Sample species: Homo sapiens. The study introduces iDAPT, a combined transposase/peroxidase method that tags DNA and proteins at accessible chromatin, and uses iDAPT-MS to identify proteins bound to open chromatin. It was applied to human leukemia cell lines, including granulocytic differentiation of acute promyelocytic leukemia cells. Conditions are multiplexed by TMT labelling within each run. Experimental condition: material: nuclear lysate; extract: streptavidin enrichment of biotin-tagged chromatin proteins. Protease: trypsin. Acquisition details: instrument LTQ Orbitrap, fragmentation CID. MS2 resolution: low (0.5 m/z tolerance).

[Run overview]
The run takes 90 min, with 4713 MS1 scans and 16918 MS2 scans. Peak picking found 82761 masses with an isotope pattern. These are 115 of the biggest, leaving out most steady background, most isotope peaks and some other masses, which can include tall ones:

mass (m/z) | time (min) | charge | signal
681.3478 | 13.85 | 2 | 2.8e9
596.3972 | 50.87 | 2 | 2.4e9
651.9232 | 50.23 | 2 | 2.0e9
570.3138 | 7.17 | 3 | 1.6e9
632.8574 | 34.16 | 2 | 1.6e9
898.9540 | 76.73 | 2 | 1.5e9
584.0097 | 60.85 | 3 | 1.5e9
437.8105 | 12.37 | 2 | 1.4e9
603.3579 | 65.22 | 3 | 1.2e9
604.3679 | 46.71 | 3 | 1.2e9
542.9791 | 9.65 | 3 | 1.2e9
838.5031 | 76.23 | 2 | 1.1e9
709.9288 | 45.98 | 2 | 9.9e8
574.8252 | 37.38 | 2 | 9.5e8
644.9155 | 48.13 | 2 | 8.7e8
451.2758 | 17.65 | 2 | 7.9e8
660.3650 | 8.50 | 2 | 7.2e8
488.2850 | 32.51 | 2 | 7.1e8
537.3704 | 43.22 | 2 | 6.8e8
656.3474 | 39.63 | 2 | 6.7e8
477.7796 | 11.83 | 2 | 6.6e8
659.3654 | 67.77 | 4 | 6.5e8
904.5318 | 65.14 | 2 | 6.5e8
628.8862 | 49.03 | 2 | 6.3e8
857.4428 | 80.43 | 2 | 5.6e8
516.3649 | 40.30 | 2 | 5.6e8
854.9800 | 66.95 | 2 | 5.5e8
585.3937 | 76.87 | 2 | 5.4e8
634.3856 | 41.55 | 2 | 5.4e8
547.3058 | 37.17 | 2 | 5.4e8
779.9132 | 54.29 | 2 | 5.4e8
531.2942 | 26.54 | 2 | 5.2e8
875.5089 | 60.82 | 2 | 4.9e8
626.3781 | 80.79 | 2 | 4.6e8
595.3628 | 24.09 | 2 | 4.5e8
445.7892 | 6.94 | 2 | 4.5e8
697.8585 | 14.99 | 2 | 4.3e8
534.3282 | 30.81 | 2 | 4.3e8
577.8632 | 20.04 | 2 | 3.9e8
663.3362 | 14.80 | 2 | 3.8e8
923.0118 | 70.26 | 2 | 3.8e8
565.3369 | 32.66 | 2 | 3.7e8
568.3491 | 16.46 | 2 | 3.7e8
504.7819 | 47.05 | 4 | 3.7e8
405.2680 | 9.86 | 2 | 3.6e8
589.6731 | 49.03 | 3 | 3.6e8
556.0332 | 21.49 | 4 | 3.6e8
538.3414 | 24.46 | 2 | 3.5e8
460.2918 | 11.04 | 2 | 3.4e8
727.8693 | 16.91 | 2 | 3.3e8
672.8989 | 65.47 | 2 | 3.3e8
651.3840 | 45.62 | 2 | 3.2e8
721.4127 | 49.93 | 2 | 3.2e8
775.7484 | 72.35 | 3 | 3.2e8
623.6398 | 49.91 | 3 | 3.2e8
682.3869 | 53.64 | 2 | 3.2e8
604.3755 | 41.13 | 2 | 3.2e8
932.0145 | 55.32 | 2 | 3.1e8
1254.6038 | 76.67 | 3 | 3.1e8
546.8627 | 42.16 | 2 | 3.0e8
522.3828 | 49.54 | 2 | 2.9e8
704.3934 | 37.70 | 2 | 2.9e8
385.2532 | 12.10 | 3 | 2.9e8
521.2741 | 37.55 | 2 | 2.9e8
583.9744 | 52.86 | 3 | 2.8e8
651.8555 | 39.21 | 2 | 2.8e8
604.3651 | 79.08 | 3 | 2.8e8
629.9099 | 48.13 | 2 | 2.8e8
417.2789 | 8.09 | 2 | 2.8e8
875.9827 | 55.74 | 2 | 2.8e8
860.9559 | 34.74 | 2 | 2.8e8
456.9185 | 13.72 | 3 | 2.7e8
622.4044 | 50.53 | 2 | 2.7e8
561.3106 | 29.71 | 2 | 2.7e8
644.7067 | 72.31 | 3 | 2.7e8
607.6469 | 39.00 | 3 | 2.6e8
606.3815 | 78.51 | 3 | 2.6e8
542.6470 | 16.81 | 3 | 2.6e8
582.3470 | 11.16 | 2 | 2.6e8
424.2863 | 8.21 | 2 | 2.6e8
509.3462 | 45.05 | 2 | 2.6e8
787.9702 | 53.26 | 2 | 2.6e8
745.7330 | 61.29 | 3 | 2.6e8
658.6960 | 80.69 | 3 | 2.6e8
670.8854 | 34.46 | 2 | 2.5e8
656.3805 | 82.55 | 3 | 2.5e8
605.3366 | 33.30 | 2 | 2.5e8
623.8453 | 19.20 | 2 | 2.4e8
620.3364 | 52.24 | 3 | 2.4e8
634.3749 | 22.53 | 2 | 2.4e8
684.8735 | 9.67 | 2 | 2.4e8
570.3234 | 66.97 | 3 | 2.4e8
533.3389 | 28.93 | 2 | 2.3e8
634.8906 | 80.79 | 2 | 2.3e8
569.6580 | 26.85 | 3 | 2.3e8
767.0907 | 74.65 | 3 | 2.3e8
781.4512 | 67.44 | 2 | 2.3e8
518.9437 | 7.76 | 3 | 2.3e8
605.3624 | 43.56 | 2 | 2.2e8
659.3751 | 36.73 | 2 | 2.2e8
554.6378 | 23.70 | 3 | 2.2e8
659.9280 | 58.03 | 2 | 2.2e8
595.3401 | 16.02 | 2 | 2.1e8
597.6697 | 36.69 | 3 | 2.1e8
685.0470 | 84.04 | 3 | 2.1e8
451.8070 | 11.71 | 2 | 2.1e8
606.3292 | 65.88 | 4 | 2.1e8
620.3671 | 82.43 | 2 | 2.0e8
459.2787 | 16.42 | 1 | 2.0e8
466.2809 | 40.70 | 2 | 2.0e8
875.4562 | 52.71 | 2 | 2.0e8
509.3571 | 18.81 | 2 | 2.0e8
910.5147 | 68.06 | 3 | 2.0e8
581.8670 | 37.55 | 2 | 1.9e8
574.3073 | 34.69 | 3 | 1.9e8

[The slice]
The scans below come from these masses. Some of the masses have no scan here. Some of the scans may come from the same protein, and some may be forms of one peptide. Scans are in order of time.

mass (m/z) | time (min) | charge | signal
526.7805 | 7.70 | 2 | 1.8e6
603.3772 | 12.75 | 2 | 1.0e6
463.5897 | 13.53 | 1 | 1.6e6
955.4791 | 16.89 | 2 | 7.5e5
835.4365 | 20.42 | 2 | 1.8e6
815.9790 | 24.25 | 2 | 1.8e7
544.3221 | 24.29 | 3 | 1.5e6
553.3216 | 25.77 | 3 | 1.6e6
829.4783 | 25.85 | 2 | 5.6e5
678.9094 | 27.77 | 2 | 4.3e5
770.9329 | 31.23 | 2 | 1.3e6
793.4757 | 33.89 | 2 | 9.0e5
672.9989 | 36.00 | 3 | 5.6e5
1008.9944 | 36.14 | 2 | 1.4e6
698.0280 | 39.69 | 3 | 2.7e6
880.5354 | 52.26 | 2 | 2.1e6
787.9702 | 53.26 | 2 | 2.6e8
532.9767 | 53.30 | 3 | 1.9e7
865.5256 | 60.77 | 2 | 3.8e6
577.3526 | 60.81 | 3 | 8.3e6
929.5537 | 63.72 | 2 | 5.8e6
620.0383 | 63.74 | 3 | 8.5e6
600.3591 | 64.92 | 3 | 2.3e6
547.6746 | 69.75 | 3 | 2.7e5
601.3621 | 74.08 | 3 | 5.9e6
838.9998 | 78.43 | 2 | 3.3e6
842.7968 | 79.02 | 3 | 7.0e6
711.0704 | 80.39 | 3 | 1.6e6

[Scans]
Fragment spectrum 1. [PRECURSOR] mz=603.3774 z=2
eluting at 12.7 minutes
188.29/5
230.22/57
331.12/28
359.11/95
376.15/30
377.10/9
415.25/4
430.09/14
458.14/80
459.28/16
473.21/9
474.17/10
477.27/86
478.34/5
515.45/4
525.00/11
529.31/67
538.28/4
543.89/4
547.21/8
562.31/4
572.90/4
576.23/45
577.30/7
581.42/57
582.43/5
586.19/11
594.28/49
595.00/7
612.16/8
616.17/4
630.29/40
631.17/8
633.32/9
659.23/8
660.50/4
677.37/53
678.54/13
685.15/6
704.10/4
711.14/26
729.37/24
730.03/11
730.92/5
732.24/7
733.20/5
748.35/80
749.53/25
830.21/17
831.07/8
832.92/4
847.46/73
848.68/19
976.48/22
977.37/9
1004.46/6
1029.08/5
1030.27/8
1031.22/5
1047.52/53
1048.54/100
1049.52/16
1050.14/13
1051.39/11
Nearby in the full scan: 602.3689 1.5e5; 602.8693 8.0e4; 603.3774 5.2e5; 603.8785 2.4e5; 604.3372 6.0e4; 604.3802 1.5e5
Explained peaks:
376.15  y1 +K[TMT6plex]
477.27  y2 +T
576.23  y3 +V
677.37  y4 +T
748.35  y5 +A
847.46  y6 +V
359.11  b1 +[TMT6plex]-E
458.14  b2 +V
529.31  b3 +A
630.29  b4 +T
729.37  b5 +V
415.25  y6-H2O^2
331.12  a1
430.09  a2
594.28  prec-H2O^2
377.10  y1 isotope
459.28  b2 isotope
478.34  y2 isotope
577.30  y3 isotope
631.17  b4 isotope
678.54  y4 isotope
749.53  y5 isotope
Putative peptide: [TMT6plex]-EVATVTK[TMT6plex]
Confidence in the match: confident, 99%
Protein: DNA-directed RNA polymerase III subunit RPC5 (POLR3E, Q9NVU0)

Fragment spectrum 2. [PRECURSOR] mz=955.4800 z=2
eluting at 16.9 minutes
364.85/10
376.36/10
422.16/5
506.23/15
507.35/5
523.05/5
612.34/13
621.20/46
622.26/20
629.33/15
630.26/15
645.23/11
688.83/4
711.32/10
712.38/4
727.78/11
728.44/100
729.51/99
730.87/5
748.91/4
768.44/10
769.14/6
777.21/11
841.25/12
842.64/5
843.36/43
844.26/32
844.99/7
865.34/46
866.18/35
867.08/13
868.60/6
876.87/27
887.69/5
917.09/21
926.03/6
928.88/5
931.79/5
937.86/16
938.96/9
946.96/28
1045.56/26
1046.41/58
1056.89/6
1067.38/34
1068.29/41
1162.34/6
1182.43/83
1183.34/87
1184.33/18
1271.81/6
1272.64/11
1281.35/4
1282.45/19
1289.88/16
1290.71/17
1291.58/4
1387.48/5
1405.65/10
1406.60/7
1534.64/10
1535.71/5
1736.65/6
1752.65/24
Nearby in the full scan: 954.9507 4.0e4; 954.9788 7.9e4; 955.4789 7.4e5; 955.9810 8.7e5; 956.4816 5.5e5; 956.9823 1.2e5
Explained peaks:
376.36  y1 +K[TMT6plex]
629.33  y3 +PR
728.44  y4 +V
843.36  y5 +D
1045.56  y7 +SD
645.23  y9^2 +ED
506.23  b2 +[TMT6plex]-FE
621.20  b3 +D
865.34  b5 +ED
1067.38  b7 +SD
1182.43  b8 +D
1281.35  b9 +V
1534.64  b11 +PR
612.34  y3-NH3
1272.64  y9-NH3
507.35  b2 isotope
622.26  b3 isotope
1535.71  b11 isotope
Putative peptide: [TMT6plex]-FEDEDSDDVPRK[TMT6plex]
Confidence in the match: confident, 99%
Protein: RNA-binding protein 25 (RBM25, P49756)

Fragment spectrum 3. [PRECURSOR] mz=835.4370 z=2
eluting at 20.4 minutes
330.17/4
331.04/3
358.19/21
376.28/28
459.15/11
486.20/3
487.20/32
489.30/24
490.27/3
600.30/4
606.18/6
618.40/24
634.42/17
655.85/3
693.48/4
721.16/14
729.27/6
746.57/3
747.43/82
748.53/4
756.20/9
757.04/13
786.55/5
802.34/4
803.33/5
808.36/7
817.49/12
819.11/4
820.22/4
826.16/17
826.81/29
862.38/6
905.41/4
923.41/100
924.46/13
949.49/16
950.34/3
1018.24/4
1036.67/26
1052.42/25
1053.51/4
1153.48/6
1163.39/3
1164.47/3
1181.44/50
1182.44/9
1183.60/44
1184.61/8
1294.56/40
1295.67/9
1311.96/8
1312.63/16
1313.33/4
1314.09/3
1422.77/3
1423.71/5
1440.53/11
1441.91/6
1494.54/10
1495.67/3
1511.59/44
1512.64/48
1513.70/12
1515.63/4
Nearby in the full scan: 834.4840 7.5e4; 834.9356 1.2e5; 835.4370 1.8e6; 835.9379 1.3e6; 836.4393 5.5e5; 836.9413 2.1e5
Explained peaks:
376.28  y1 +K[TMT6plex]
489.30  y2 +I
618.40  y3 +E
747.43  y4 +E
862.38  y5 +D
949.49  y6 +S
1036.67  y7 +S
1183.60  y8 +F
1312.63  y9 +E
358.19  b1 +[TMT6plex]-Q
487.20  b2 +E
634.42  b3 +F
721.16  b4 +S
808.36  b5 +S
923.41  b6 +D
1052.42  b7 +E
1181.44  b8 +E
1294.56  b9 +I
600.30  y3-H2O
905.41  b6-H2O
330.17  a1
459.15  a2
606.18  a3
693.48  a4
1153.48  a8
490.27  y2 isotope
748.53  y4 isotope
924.46  b6 isotope
950.34  y6 isotope
1053.51  b7 isotope
1182.44  b8 isotope
1184.61  y8 isotope
1295.67  b9 isotope
Putative peptide: [TMT6plex]-QEFSSDEEIK[TMT6plex]
Confidence in the match: confident, 99%
Protein: Rho GTPase-activating protein 11A (ARHGAP11A, Q6P4F7)

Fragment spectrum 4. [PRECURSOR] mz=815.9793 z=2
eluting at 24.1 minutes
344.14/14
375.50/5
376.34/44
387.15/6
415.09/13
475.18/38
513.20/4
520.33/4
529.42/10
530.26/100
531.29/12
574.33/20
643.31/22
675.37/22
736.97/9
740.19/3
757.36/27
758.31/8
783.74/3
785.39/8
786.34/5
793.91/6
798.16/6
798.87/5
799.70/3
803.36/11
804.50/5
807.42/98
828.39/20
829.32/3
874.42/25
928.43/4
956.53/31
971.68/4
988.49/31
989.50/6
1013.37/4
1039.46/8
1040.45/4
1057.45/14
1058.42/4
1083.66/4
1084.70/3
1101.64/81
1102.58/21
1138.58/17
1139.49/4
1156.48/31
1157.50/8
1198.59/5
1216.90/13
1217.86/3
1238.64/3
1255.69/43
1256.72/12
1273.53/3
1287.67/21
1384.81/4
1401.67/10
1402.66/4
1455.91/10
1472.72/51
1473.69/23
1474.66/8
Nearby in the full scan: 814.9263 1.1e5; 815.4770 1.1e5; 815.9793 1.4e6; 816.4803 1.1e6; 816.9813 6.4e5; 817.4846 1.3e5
Explained peaks:
376.34  y1 +K[TMT6plex]
475.18  y2 +V
574.33  y3 +V
675.37  y4 +T
803.36  y5 +Q
874.42  y6 +A
988.49  y7 +N
1101.64  y8 +L
1287.67  y10 +AD
344.14  b1 +[TMT6plex]-N
415.09  b2 +A
530.26  b3 +D
643.31  b4 +L
757.36  b5 +N
828.39  b6 +A
956.53  b7 +Q
1057.45  b8 +T
1156.48  b9 +V
1255.69  b10 +V
785.39  y5-H2O
1083.66  y8-H2O
1198.59  y9-H2O
513.20  b3-NH3
1039.46  b8-H2O
1138.58  b9-H2O
1238.64  b10-NH3
387.15  a2
928.43  a7
531.29  b3 isotope
758.31  b5 isotope
804.50  y5 isotope
829.32  b6 isotope
989.50  y7 isotope
1058.42  b8 isotope
1084.70  y8-H2O isotope
1102.58  y8 isotope
1157.50  b9 isotope
1256.72  b10 isotope
Putative peptide: [TMT6plex]-NADLNAQTVVK[TMT6plex]
Confidence in the match: confident, 99%
Protein: Protein PRRC2C (PRRC2C, Q9Y520)

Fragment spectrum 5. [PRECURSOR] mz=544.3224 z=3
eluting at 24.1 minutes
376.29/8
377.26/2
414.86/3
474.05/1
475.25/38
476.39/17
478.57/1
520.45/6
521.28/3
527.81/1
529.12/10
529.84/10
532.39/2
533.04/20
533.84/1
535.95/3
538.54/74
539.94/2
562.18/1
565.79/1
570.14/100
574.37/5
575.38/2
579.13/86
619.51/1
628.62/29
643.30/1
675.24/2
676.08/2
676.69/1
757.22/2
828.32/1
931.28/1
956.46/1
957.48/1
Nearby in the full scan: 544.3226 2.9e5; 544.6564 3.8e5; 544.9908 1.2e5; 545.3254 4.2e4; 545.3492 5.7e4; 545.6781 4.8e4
Same neutral mass as scan 4, in a different charge state and at about the same time. Recurring here: that scan's y1, y2 and y3.
Explained peaks:
376.29  y1 +K[TMT6plex]
475.25  y2 +V
574.37  y3 +V
414.86  b6^2
529.12  b8^2 +QT
579.13  b9^2 +V
628.62  b10^2 +V
538.54  prec-H2O^3
377.26  y1 isotope
575.38  y3 isotope
Putative peptide: [TMT6plex]-NADLNAQTVVK[TMT6plex]
Confidence in the match: confident, 99%
Protein: Protein PRRC2C (PRRC2C, Q9Y520)

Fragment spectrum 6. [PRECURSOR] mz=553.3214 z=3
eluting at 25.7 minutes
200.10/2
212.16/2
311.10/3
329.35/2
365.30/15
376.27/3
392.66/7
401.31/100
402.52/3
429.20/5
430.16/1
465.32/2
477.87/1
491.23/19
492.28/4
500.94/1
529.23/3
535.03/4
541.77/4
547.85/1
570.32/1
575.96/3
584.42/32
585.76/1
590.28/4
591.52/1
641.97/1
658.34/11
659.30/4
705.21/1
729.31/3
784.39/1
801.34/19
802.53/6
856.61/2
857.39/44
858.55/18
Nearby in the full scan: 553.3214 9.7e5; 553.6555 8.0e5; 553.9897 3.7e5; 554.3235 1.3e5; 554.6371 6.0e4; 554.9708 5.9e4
Explained peaks:
376.27  y1 +K[TMT6plex]
491.23  y2 +D
590.28  y3 +V
801.34  y5 +PN
401.31  y5^2
465.32  y6^2 +Q
529.23  b3 +[TMT6plex]-SLV
658.34  b4 +E
729.31  b5 +A
365.30  b5^2
857.39  b6 +Q
429.20  b6^2
584.42  b9^2 +PNV
492.28  y2 isotope
659.30  b4 isotope
802.53  y5 isotope
858.55  b6 isotope
Putative peptide: [TMT6plex]-SLVEAQPNVDK[TMT6plex]
Confidence in the match: confident, 99%
Protein: 2-oxoglutarate dehydrogenase complex component E1 (OGDH, Q02218)

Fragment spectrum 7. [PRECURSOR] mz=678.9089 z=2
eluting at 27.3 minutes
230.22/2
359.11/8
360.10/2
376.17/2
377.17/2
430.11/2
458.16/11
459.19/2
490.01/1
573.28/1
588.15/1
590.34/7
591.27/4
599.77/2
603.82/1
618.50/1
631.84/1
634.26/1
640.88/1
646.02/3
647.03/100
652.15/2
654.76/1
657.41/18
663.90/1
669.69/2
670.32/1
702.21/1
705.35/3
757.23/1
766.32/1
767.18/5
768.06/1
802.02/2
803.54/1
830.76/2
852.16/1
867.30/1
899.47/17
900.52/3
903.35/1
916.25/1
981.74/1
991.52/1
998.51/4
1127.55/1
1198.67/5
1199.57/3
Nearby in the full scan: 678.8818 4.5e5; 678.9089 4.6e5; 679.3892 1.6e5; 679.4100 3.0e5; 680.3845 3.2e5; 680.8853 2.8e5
Explained peaks:
376.17  y1 +K[TMT6plex]
590.34  y3 +LT
705.35  y4 +D
899.47  y6 +PP
998.51  y7 +V
458.16  b2 +[TMT6plex]-EV
652.15  b4 +PP
767.18  b5 +D
430.11  a2
669.69  prec-H2O^2
768.06  b5 isotope
900.52  y6 isotope
Putative peptide: [TMT6plex]-EVPPDLTK[TMT6plex]
Confidence in the match: confident, 99%
Protein: THO complex subunit 2 (THOC2, Q8NI27)

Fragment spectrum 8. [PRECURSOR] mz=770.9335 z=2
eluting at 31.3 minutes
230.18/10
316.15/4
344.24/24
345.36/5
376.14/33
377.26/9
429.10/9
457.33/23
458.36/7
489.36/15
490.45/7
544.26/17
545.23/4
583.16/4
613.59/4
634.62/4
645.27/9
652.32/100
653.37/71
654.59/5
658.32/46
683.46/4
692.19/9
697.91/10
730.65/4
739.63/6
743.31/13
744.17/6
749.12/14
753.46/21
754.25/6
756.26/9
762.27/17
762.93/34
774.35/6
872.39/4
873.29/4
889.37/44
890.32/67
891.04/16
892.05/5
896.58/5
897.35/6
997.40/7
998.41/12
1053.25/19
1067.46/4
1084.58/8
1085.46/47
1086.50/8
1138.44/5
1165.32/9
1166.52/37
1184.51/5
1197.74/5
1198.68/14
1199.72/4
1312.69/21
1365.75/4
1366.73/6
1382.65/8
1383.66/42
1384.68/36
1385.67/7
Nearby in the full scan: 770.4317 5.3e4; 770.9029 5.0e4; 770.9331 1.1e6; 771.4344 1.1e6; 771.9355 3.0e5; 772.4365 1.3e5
Explained peaks:
376.14  y1 +K[TMT6plex]
489.36  y2 +I
652.32  y3 +Y
896.58  y5 +ED
997.40  y6 +T
1084.58  y7 +S
1197.74  y8 +L
344.24  b1 +[TMT6plex]-N
457.33  b2 +L
544.26  b3 +S
645.27  b4 +T
774.35  b5 +E
889.37  b6 +D
1165.32  b8 +YI
1067.46  y7-NH3
756.26  b5-H2O
872.39  b6-NH3
316.15  a1
429.10  a2
377.26  y1 isotope
458.36  b2 isotope
545.23  b3 isotope
Putative peptide: [TMT6plex]-NLSTEDYIK[TMT6plex]
Confidence in the match: confident, 99%
Protein: THO complex subunit 2 (THOC2, Q8NI27)

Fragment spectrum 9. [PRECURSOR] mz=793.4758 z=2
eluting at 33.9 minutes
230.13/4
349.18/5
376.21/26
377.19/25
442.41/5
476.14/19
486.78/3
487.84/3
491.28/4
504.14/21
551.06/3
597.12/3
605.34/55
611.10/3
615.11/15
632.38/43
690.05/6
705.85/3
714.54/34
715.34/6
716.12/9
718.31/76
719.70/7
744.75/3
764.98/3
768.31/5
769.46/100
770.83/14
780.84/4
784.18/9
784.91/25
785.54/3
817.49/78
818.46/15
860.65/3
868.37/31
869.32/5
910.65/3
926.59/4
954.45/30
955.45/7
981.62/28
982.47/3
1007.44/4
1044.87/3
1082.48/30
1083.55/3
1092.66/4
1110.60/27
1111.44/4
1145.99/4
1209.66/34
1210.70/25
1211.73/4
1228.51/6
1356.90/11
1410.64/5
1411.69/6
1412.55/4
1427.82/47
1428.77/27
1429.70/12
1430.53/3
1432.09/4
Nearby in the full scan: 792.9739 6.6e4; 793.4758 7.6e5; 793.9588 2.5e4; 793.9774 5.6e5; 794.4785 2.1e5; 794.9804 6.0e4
Explained peaks:
376.21  y1 +K[TMT6plex]
504.14  y2 +Q
632.38  y3 +Q
769.46  y4 +H
868.37  y5 +V
981.62  y6 +L
491.28  y6^2
1110.60  y7 +E
1209.66  y8 +V
476.14  b2 +[TMT6plex]-FV
605.34  b3 +E
718.31  b4 +L
817.49  b5 +V
954.45  b6 +H
1082.48  b7 +Q
1092.66  y7-H2O
349.18  a1
926.59  a6
784.18  prec-H2O^2
818.46  b5 isotope
869.32  y5 isotope
955.45  b6 isotope
982.47  y6 isotope
1083.55  b7 isotope
1111.44  y7 isotope
Putative peptide: [TMT6plex]-FVELVHQQK[TMT6plex]
Confidence in the match: confident, 99%
Protein: THO complex subunit 2 (THOC2, Q8NI27)

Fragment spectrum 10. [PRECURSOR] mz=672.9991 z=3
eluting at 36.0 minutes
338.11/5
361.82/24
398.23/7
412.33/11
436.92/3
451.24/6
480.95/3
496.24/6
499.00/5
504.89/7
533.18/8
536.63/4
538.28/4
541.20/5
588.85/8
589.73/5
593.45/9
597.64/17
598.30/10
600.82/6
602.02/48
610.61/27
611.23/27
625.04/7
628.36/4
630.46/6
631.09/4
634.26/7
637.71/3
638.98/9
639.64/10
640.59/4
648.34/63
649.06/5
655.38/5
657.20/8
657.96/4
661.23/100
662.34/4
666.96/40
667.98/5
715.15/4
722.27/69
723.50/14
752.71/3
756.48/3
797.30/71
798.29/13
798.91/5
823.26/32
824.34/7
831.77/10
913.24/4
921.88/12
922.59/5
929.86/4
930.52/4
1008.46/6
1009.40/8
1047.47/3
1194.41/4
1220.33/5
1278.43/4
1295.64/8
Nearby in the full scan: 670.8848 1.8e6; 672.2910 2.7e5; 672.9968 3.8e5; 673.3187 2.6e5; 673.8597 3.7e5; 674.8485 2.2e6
Explained peaks:
338.11  y2 +YR
451.24  y3 +L
538.28  y4 +S
722.27  y6 +PS
361.82  y6^2
823.26  y7 +T
412.33  y7^2
1009.40  y9 +GE
611.23  y11^2 +PN
797.30  b4
1008.46  b6 +PN
533.18  b7^2 +G
1194.41  b8 +E
597.64  b8^2
1295.64  b9 +T
648.34  b9^2
921.88  b14^2
1047.47  b7-H2O
831.77  b13-H2O^2 or b13-NH3^2
666.96  prec-H2O^3
798.29  b4 isotope
824.34  y7 isotope
Putative peptide: [TMT6plex]-FYQEPNGETPSSLYR
Confidence in the match: confident, 99%
Protein: THO complex subunit 2 (THOC2, Q8NI27)

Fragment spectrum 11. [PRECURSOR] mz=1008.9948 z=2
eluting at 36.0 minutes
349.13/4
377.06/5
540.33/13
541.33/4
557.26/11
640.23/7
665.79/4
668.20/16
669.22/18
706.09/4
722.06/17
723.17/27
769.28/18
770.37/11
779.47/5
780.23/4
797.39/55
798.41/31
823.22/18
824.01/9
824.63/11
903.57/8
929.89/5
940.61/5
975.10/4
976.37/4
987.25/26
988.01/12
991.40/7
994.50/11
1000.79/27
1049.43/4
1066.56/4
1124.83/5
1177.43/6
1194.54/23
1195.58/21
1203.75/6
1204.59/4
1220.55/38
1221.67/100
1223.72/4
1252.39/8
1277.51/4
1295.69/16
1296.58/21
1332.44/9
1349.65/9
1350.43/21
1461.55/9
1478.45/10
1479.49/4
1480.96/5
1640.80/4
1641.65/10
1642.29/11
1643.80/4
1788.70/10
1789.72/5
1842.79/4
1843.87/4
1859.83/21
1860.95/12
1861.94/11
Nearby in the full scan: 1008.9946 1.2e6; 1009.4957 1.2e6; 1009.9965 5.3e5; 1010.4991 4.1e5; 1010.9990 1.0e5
Same neutral mass as scan 10, in a different charge state and at about the same time. Recurring here: that scan's b4, b8, b9, y6 and y7.
Explained peaks:
722.06  y6
823.22  y7 +T
1220.55  y11
1349.65  y12 +E
1640.80  y14 +YQ
377.06  b1 +[TMT6plex]-F
540.33  b2 +Y
668.20  b3 +Q
797.39  b4 +E
1194.54  b8
1295.69  b9 +T
1842.79  b14
1332.44  y12-NH3
779.47  b4-H2O
1177.43  b8-NH3
1277.51  b9-H2O
1461.55  b11-H2O
349.13  a1
640.23  a3
769.28  a4
1000.79  prec-NH3^2
541.33  b2 isotope
798.41  b4 isotope
1195.58  b8 isotope
1843.87  b14 isotope
Putative peptide: [TMT6plex]-FYQEPNGETPSSLYR
Confidence in the match: confident, 99%
Protein: THO complex subunit 2 (THOC2, Q8NI27)

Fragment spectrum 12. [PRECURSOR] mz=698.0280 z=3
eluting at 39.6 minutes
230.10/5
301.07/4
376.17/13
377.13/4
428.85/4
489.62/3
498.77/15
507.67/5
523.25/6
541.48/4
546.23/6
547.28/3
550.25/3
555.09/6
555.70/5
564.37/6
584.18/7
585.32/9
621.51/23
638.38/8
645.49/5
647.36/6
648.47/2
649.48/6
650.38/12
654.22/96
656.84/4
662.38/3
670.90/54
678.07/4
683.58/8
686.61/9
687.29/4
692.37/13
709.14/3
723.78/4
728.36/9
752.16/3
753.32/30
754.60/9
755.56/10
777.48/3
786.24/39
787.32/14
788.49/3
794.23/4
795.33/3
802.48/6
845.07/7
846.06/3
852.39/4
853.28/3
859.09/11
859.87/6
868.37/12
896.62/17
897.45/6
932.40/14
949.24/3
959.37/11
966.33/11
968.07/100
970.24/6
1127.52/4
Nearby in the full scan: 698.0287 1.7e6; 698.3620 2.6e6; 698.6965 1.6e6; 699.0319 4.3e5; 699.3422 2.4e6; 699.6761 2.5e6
Explained peaks: none made
Putative peptide: none found

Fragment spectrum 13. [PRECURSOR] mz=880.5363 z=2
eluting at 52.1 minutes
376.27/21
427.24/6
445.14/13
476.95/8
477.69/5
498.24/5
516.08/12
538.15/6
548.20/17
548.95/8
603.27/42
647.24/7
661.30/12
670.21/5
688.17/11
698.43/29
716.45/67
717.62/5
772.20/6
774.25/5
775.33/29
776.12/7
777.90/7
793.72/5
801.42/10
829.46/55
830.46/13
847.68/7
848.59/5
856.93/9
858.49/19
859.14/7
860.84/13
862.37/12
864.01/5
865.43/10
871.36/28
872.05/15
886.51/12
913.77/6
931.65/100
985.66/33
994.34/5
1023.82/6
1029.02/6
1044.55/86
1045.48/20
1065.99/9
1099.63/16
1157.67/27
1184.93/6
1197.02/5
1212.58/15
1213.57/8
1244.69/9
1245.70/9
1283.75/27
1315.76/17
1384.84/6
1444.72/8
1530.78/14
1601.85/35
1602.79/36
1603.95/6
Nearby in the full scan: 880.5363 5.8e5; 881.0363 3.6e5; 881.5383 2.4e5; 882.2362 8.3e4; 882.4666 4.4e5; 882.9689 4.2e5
Explained peaks:
376.27  y1 +K[TMT6plex]
548.20  y3 +AT
661.30  y4 +L
775.33  y5 +N
931.65  y7 +GV
1044.55  y8 +I
1157.67  y9 +I
1244.69  y10 +S
1315.76  y11 +A
445.14  b2 +[TMT6plex]-SQ
516.08  b3 +A
603.27  b4 +S
716.45  b5 +I
829.46  b6 +I
886.51  b7 +G
985.66  b8 +V
1099.63  b9 +N
1212.58  b10 +L
1283.75  b11 +A
1384.84  b12 +T
427.24  b2-H2O
498.24  b3-H2O
698.43  b5-H2O
688.17  a5
801.42  a6
858.49  a7
871.36  prec-H2O^2
717.62  b5 isotope
830.46  b6 isotope
1045.48  y8 isotope
1213.57  b10 isotope
1245.70  y10 isotope
Putative peptide: [TMT6plex]-SQASIIGVNLATK[TMT6plex]
Confidence in the match: confident, 99%
Protein: Kinesin-like protein KIF20B (KIF20B, Q96Q89)

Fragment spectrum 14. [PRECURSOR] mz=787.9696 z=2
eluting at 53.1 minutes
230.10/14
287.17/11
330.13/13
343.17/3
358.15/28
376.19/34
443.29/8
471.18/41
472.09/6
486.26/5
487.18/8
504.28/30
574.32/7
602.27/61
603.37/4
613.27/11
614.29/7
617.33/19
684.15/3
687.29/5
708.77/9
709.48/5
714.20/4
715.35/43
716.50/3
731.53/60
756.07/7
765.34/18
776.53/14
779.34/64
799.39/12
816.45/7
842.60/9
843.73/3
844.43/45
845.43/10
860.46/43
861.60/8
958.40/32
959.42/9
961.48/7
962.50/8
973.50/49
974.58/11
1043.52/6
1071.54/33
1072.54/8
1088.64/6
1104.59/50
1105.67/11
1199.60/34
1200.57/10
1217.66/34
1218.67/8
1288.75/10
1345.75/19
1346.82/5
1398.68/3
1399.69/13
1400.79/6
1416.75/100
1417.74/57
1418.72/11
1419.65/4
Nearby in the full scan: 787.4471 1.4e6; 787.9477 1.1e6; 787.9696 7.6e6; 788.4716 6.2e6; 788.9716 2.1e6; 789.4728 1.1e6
Explained peaks:
376.19  y1 +K[TMT6plex]
504.28  y2 +Q
617.33  y3 +L
731.53  y4 +N
860.46  y5 +E
973.50  y6 +L
1104.59  y7 +M
1217.66  y8 +L
1288.75  y9 +A
287.17  b1 +[TMT6plex]-G
358.15  b2 +A
471.18  b3 +L
602.27  b4 +M
715.35  b5 +L
844.43  b6 +E
958.40  b7 +N
1071.54  b8 +L
1199.60  b9 +Q
486.26  y2-H2O
330.13  a2
443.29  a3
574.32  a4
687.29  a5
816.45  a6
1043.52  a8
472.09  b3 isotope
603.37  b4 isotope
716.50  b5 isotope
845.43  b6 isotope
861.60  y5 isotope
959.42  b7 isotope
974.58  y6 isotope
1072.54  b8 isotope
1105.67  y7 isotope
1218.67  y8 isotope
Putative peptide: [TMT6plex]-GALMLENLQK[TMT6plex]
Confidence in the match: confident, 99%
Protein: Apoptotic chromatin condensation inducer in the nucleus (ACIN1, Q9UKV3)

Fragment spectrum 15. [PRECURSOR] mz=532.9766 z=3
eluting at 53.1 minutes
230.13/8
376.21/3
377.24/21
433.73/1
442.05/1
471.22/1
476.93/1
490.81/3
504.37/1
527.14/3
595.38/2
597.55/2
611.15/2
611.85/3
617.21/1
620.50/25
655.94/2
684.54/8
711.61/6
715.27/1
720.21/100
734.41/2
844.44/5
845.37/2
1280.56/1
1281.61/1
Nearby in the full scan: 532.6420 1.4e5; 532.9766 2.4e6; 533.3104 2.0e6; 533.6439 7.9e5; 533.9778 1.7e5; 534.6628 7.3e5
Explained peaks: none made
Putative peptide: unidentified

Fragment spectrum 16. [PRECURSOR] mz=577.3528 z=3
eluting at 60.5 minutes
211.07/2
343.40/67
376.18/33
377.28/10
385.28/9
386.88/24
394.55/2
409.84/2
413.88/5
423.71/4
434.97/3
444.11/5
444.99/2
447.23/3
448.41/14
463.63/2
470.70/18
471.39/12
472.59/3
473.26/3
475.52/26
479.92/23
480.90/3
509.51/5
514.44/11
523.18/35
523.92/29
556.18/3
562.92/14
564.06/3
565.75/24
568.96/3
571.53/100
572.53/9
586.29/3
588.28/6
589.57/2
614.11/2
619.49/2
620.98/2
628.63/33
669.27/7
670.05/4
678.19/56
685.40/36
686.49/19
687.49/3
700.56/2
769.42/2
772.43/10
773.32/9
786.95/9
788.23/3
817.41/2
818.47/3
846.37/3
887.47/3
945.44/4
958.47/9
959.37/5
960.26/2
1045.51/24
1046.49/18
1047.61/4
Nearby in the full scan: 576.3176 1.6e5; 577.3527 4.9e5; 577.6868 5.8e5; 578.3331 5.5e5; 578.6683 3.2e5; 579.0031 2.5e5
Explained peaks:
376.18  y1 +K[TMT6plex]
588.28  y3 +LV
685.40  y4 +P
343.40  y4^2
772.43  y5 +S
386.88  y5^2
887.47  b7
444.11  b7^2
958.47  b8 +A
479.92  b8^2
1045.51  b9 +S
523.18  b9^2
628.63  b11^2 +PL
678.19  b12^2 +V
470.70  b8-H2O^2
514.44  b9-H2O^2
562.92  b10-H2O^2
377.28  y1 isotope
686.49  y4 isotope
959.37  b8 isotope
1046.49  b9 isotope
Putative peptide: [TMT6plex]-LASLGDTASPLVK[TMT6plex]
Confidence in the match: confident, 99%
Protein: Rho GTPase-activating protein 11A (ARHGAP11A, Q6P4F7)

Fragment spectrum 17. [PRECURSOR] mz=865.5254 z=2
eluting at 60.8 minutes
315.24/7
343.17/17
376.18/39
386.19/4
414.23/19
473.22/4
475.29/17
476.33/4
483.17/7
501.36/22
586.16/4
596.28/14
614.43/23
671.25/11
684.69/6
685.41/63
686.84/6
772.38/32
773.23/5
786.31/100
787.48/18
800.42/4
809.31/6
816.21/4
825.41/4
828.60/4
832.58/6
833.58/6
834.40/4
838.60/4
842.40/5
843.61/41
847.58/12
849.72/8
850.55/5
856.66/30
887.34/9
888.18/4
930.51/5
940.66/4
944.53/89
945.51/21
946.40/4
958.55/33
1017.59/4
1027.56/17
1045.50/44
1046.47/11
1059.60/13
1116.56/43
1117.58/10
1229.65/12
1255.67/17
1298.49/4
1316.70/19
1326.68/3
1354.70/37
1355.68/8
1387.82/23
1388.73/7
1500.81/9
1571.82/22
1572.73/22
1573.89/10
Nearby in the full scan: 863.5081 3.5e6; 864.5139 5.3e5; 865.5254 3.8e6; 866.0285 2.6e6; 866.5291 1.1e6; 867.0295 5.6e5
Same neutral mass as scan 16, in a different charge state and at about the same time. Recurring here: that scan's b7, b8, b9, y1, y4 and y5.
Explained peaks:
376.18  y1 +K[TMT6plex]
475.29  y2 +V
685.41  y4 +PL
772.38  y5 +S
843.61  y6 +A
944.53  y7 +T
1059.60  y8 +D
1116.56  y9 +G
1229.65  y10 +L
1316.70  y11 +S
1387.82  y12 +A
343.17  b1 +[TMT6plex]-L
414.23  b2 +A
501.36  b3 +S
614.43  b4 +L
671.25  b5 +G
786.31  b6 +D
887.34  b7 +T
958.55  b8 +A
1045.50  b9 +S
1255.67  b11 +PL
1354.70  b12 +V
825.41  y6-H2O
483.17  b3-H2O
596.28  b4-H2O
1027.56  b9-H2O
315.24  a1
386.19  a2
473.22  a3
930.51  a8
1017.59  a9
1326.68  a12
856.66  prec-H2O^2
476.33  y2 isotope
773.23  y5 isotope
787.48  b6 isotope
888.18  b7 isotope
945.51  y7 isotope
1046.47  b9 isotope
1117.58  y9 isotope
1355.68  b12 isotope
1388.73  y12 isotope
Putative peptide: [TMT6plex]-LASLGDTASPLVK[TMT6plex]
Confidence in the match: confident, 99%
Protein: Rho GTPase-activating protein 11A (ARHGAP11A, Q6P4F7)

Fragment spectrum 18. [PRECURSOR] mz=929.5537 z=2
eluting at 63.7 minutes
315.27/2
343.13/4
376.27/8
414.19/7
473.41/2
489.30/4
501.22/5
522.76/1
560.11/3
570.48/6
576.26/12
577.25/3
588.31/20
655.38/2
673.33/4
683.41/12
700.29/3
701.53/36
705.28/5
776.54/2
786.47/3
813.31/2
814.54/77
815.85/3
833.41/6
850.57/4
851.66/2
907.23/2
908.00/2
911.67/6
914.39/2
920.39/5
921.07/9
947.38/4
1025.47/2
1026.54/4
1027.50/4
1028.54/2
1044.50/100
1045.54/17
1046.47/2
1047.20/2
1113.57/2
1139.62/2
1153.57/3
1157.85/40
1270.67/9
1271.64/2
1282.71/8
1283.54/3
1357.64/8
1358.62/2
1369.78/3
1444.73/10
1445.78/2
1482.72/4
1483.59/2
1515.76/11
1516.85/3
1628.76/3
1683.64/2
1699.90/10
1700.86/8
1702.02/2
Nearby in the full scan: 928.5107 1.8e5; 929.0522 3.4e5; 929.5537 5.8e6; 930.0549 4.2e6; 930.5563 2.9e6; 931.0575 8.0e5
Explained peaks:
376.27  y1 +K[TMT6plex]
489.30  y2 +L
576.26  y3 +S
705.28  y4 +E
833.41  y6 +GA
947.38  y7 +N
1044.50  y8 +P
1157.85  y9 +L
1270.67  y10 +I
1357.64  y11 +S
1444.73  y12 +S
1515.76  y13 +A
343.13  b1 +[TMT6plex]-L
414.19  b2 +A
501.22  b3 +S
588.31  b4 +S
701.53  b5 +I
814.54  b6 +L
911.67  b7 +P
1025.47  b8 +N
1153.57  b10 +GA
1282.71  b11 +E
1369.78  b12 +S
1482.72  b13 +L
1026.54  y8-H2O
1027.50  y8-NH3
1139.62  y9-H2O
683.41  b5-H2O
560.11  a4
673.33  a5
786.47  a6
920.39  prec-H2O^2
577.25  y3 isotope
1028.54  y8-NH3 isotope
1045.54  y8 isotope
1271.64  y10 isotope
1283.54  b11 isotope
1358.62  y11 isotope
1445.78  y12 isotope
1483.59  b13 isotope
1516.85  y13 isotope
Putative peptide: [TMT6plex]-LASSILPNGAESLK[TMT6plex]
Confidence in the match: confident, 99%
Protein: Protein timeless homolog (TIMELESS, Q9UNS1)

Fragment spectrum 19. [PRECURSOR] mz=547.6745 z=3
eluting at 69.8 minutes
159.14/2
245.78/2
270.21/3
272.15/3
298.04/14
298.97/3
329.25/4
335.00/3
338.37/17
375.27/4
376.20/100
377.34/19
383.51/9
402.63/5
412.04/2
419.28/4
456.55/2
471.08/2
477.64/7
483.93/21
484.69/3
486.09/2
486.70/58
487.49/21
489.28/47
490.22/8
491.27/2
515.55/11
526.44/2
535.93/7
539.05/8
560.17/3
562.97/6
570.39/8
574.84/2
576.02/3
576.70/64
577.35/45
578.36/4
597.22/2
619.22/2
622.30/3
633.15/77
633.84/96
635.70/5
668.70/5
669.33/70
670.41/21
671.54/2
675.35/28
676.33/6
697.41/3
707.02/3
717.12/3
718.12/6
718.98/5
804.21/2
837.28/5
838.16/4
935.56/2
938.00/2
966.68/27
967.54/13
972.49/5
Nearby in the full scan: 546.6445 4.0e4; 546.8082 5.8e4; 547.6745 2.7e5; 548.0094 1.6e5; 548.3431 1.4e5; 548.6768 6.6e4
Explained peaks:
376.20  y1 +K[TMT6plex]
489.28  y2 +I
675.35  y3 +W
338.37  y3^2
402.63  y4^2 +E
972.49  y6 +PA
486.70  y6^2
570.39  b4
669.33  b5 +V
383.51  b6^2 +P
419.28  b7^2 +A
966.68  b8 +E
483.93  b8^2
576.70  b9^2 +W
633.84  b10^2 +I
159.14  imm(W)
377.34  y1 isotope
490.22  y2 isotope
670.41  b5 isotope
676.33  y3 isotope
967.54  b8 isotope
Putative peptide: [TMT6plex]-AAVVVPAEWIK[TMT6plex]
Confidence in the match: confident, 99%
Protein: THO complex subunit 2 (THOC2, Q8NI27)

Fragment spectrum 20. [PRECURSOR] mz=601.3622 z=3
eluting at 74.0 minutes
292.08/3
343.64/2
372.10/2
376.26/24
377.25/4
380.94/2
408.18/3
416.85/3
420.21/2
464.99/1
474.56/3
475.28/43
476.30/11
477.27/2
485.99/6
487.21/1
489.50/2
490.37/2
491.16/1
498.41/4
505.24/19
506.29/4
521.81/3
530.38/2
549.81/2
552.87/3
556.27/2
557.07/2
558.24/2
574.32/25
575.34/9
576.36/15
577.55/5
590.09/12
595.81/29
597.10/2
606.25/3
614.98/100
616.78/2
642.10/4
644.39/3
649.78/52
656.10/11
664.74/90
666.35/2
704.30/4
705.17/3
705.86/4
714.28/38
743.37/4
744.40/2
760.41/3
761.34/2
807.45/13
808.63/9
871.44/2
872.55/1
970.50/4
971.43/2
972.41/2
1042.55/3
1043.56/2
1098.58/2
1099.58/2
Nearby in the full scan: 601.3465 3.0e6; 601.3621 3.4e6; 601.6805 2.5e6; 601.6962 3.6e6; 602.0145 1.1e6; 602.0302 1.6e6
Explained peaks:
376.26  y1 +K[TMT6plex]
475.28  y2 +V
574.32  y3 +V
760.41  y4 +W
644.39  b4
871.44  b6 +VQ
1042.55  b8 +GN
614.98  b9^2 +W
664.74  b10^2 +V
714.28  b11^2 +V
377.25  y1 isotope
476.30  y2 isotope
575.34  y3 isotope
872.55  b6 isotope
1043.56  b8 isotope
Putative peptide: [TMT6plex]-VAMLVQGNWVVK[TMT6plex]
Confidence in the match: confident, 99%
Protein: DNA-directed RNA polymerase III subunit RPC5 (POLR3E, Q9NVU0)

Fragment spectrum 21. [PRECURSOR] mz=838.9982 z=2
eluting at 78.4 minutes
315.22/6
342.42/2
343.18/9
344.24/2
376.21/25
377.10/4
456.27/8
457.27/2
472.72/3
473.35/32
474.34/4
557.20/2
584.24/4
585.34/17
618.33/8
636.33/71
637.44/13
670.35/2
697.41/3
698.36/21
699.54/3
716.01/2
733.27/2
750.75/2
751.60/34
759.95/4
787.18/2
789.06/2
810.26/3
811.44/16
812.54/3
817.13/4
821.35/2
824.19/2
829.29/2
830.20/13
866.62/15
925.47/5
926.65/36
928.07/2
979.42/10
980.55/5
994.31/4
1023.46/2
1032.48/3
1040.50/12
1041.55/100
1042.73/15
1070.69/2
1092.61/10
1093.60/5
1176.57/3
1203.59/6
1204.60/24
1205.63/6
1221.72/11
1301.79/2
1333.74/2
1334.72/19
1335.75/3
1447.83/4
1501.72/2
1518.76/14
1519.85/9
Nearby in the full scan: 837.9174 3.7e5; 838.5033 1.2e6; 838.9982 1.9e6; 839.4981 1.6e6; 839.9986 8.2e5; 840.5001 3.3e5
Explained peaks:
376.21  y1 +K[TMT6plex]
473.35  y2 +P
636.33  y3 +Y
751.60  y4 +D
979.42  y6 +LD
1092.61  y7 +L
1221.72  y8 +Q[Deamidated]
1334.72  y9 +I
343.18  b1 +[TMT6plex]-I
456.27  b2 +I
585.34  b3 +Q[Deamidated]
698.36  b4 +L
811.44  b5 +L
926.65  b6 +D
1041.55  b7 +D
1204.60  b8 +Y
618.33  y3-H2O
1203.59  y8-H2O
315.22  a1
557.20  a3
1176.57  a8
830.20  prec-H2O^2
377.10  y1 isotope
457.27  b2 isotope
474.34  y2 isotope
637.44  y3 isotope
699.54  b4 isotope
812.54  b5 isotope
980.55  y6 isotope
1042.73  b7 isotope
1093.60  y7 isotope
1205.63  b8 isotope
1335.75  y9 isotope
Putative peptide: [TMT6plex]-IIQ[Deamidated]LLDDYPK[TMT6plex]
Confidence in the match: confident, 98%
Protein: Large ribosomal subunit protein uL10 (RPLP0, P05388) (or a close relative)

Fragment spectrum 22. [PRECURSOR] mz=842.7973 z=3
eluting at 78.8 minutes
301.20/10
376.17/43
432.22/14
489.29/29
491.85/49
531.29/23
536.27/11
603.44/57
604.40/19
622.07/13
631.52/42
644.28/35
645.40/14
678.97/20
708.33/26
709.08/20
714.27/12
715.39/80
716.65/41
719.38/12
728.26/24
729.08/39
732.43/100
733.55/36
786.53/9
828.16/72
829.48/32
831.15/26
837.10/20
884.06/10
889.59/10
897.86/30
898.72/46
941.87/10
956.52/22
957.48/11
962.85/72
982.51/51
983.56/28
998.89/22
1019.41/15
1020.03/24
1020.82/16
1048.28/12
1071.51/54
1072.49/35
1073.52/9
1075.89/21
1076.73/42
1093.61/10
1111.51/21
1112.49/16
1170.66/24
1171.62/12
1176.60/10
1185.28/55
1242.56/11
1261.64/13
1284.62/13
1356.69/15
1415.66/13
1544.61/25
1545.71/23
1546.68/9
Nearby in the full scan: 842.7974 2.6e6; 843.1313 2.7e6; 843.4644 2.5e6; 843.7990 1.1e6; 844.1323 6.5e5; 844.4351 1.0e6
Explained peaks:
376.17  y1 +K[TMT6plex]
489.29  y2 +L
603.44  y3 +N
732.43  y4 +E
982.51  y6 +HL
491.85  y6^2
1111.51  y7 +E
1242.56  y8 +M
1356.69  y9 +N
678.97  y9^2
728.26  y10^2 +V
941.87  y14^2
998.89  y15^2 +L
1048.28  y16^2 +V
301.20  b1 +[TMT6plex]-A
432.22  b2 +M
531.29  b3 +V
644.28  b4 +L
715.39  b5 +A
956.52  b7 +LQ
1071.51  b8 +D
536.27  b8^2
1170.66  b9 +V
1284.62  b10 +N
1415.66  b11 +M
708.33  b11^2
1544.61  b12 +E
897.86  b14^2 +HL
962.85  b15^2 +E
1019.41  b16^2 +N
1075.89  b17^2 +L
714.27  y4-H2O
1093.61  y7-H2O
719.38  y10-H2O^2
837.10  prec-H2O^3
604.40  y3 isotope
645.40  b4 isotope
733.55  y4 isotope
957.48  b7 isotope
983.56  y6 isotope
1072.49  b8 isotope
1112.49  y7 isotope
1171.62  b9 isotope
1545.71  b12 isotope
Putative peptide: [TMT6plex]-AMVLALQDVNMEHLENLK[TMT6plex]
Confidence in the match: confident, 99%
Protein: RecQ-mediated genome instability protein 1 (RMI1, Q9H9A7)

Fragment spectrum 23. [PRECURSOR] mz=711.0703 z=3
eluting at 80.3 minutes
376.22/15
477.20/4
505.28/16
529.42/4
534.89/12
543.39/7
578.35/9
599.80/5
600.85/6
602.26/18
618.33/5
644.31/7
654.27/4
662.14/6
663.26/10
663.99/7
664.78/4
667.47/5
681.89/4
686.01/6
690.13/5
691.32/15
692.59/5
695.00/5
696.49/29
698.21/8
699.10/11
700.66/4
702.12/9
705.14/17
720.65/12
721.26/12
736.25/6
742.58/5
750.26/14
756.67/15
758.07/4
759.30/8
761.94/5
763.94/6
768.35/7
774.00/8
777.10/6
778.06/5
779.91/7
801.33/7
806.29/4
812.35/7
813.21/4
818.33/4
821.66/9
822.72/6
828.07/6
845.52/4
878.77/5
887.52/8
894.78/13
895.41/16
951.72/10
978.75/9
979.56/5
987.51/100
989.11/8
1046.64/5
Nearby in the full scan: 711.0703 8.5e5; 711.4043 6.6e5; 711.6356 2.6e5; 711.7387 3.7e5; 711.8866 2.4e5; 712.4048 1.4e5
Explained peaks:
376.22  y1 +K[TMT6plex]
477.20  y2 +T
578.35  y3 +T
691.32  y4 +L
1046.64  y7 +LLE
821.66  y12^2
895.41  y13^2 +F
618.33  b3 +[TMT6plex]-LFQ
721.26  b10^2
705.14  prec-H2O^3
Putative peptide: [TMT6plex]-LFQTNTELLELTTK[TMT6plex] and a sodium ion in place of a proton (+21.982 Da), position not fixed by the fragments
Confidence in the match: probable, 90%
Protein: Phospholipid-transporting ATPase IG (ATP11C, Q8NB49)

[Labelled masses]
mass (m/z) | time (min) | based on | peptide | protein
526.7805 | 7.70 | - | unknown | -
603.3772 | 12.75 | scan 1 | [TMT6plex]-EVATVTK[TMT6plex] | POLR3E
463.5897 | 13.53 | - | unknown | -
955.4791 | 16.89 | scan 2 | [TMT6plex]-FEDEDSDDVPRK[TMT6plex] | RBM25
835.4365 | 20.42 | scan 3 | [TMT6plex]-QEFSSDEEIK[TMT6plex] | ARHGAP11A
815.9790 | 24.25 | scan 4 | [TMT6plex]-NADLNAQTVVK[TMT6plex] | PRRC2C
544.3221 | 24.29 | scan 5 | [TMT6plex]-NADLNAQTVVK[TMT6plex] | PRRC2C
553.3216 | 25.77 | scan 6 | [TMT6plex]-SLVEAQPNVDK[TMT6plex] | OGDH
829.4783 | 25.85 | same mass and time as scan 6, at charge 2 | [TMT6plex]-SLVEAQPNVDK[TMT6plex] | OGDH
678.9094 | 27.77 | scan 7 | [TMT6plex]-EVPPDLTK[TMT6plex] | THOC2
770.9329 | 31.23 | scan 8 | [TMT6plex]-NLSTEDYIK[TMT6plex] | THOC2
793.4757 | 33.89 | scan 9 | [TMT6plex]-FVELVHQQK[TMT6plex] | THOC2
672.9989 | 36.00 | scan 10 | [TMT6plex]-FYQEPNGETPSSLYR | THOC2
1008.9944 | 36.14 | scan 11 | [TMT6plex]-FYQEPNGETPSSLYR | THOC2
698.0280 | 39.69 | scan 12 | unknown | -
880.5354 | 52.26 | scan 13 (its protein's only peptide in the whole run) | [TMT6plex]-SQASIIGVNLATK[TMT6plex] | KIF20B (rests on one peptide)
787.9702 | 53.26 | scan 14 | [TMT6plex]-GALMLENLQK[TMT6plex] | ACIN1
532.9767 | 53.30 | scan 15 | unknown | -
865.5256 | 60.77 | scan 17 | [TMT6plex]-LASLGDTASPLVK[TMT6plex] | ARHGAP11A
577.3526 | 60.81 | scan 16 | [TMT6plex]-LASLGDTASPLVK[TMT6plex] | ARHGAP11A
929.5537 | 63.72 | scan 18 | [TMT6plex]-LASSILPNGAESLK[TMT6plex] | TIMELESS
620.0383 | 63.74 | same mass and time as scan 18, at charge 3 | [TMT6plex]-LASSILPNGAESLK[TMT6plex] | TIMELESS
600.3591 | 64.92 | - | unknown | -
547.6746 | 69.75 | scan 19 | [TMT6plex]-AAVVVPAEWIK[TMT6plex] | THOC2
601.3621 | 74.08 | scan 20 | [TMT6plex]-VAMLVQGNWVVK[TMT6plex] | POLR3E
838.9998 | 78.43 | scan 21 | [TMT6plex]-IIQ[Deamidated]LLDDYPK[TMT6plex] | RPLP0 (or a close relative)
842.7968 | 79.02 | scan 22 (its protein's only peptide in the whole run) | [TMT6plex]-AMVLALQDVNMEHLENLK[TMT6plex] | RMI1 (rests on one peptide)
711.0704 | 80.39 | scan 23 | [TMT6plex]-LFQTNTELLELTTK[TMT6plex] with a sodium ion in place of a proton (+21.982 Da); the site is not settled | ATP11C

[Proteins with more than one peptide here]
- Scans 1 and 20: 2 peptides of DNA-directed RNA polymerase III subunit RPC5 (POLR3E, Q9NVU0). These scans cover residues 317-328 and 370-376 of its 708 residues.
- Scans 3, 16 and 17: 2 peptides of Rho GTPase-activating protein 11A (ARHGAP11A, Q6P4F7). These scans cover residues 715-724 and 860-872 of its 1023 residues.
- Scans 7, 8, 9, 10, 11 and 19: 5 peptides of THO complex subunit 2 (THOC2, Q8NI27). These scans cover residues 4-14, 254-268, 787-795, 999-1007 and 1491-1498 of its 1593 residues.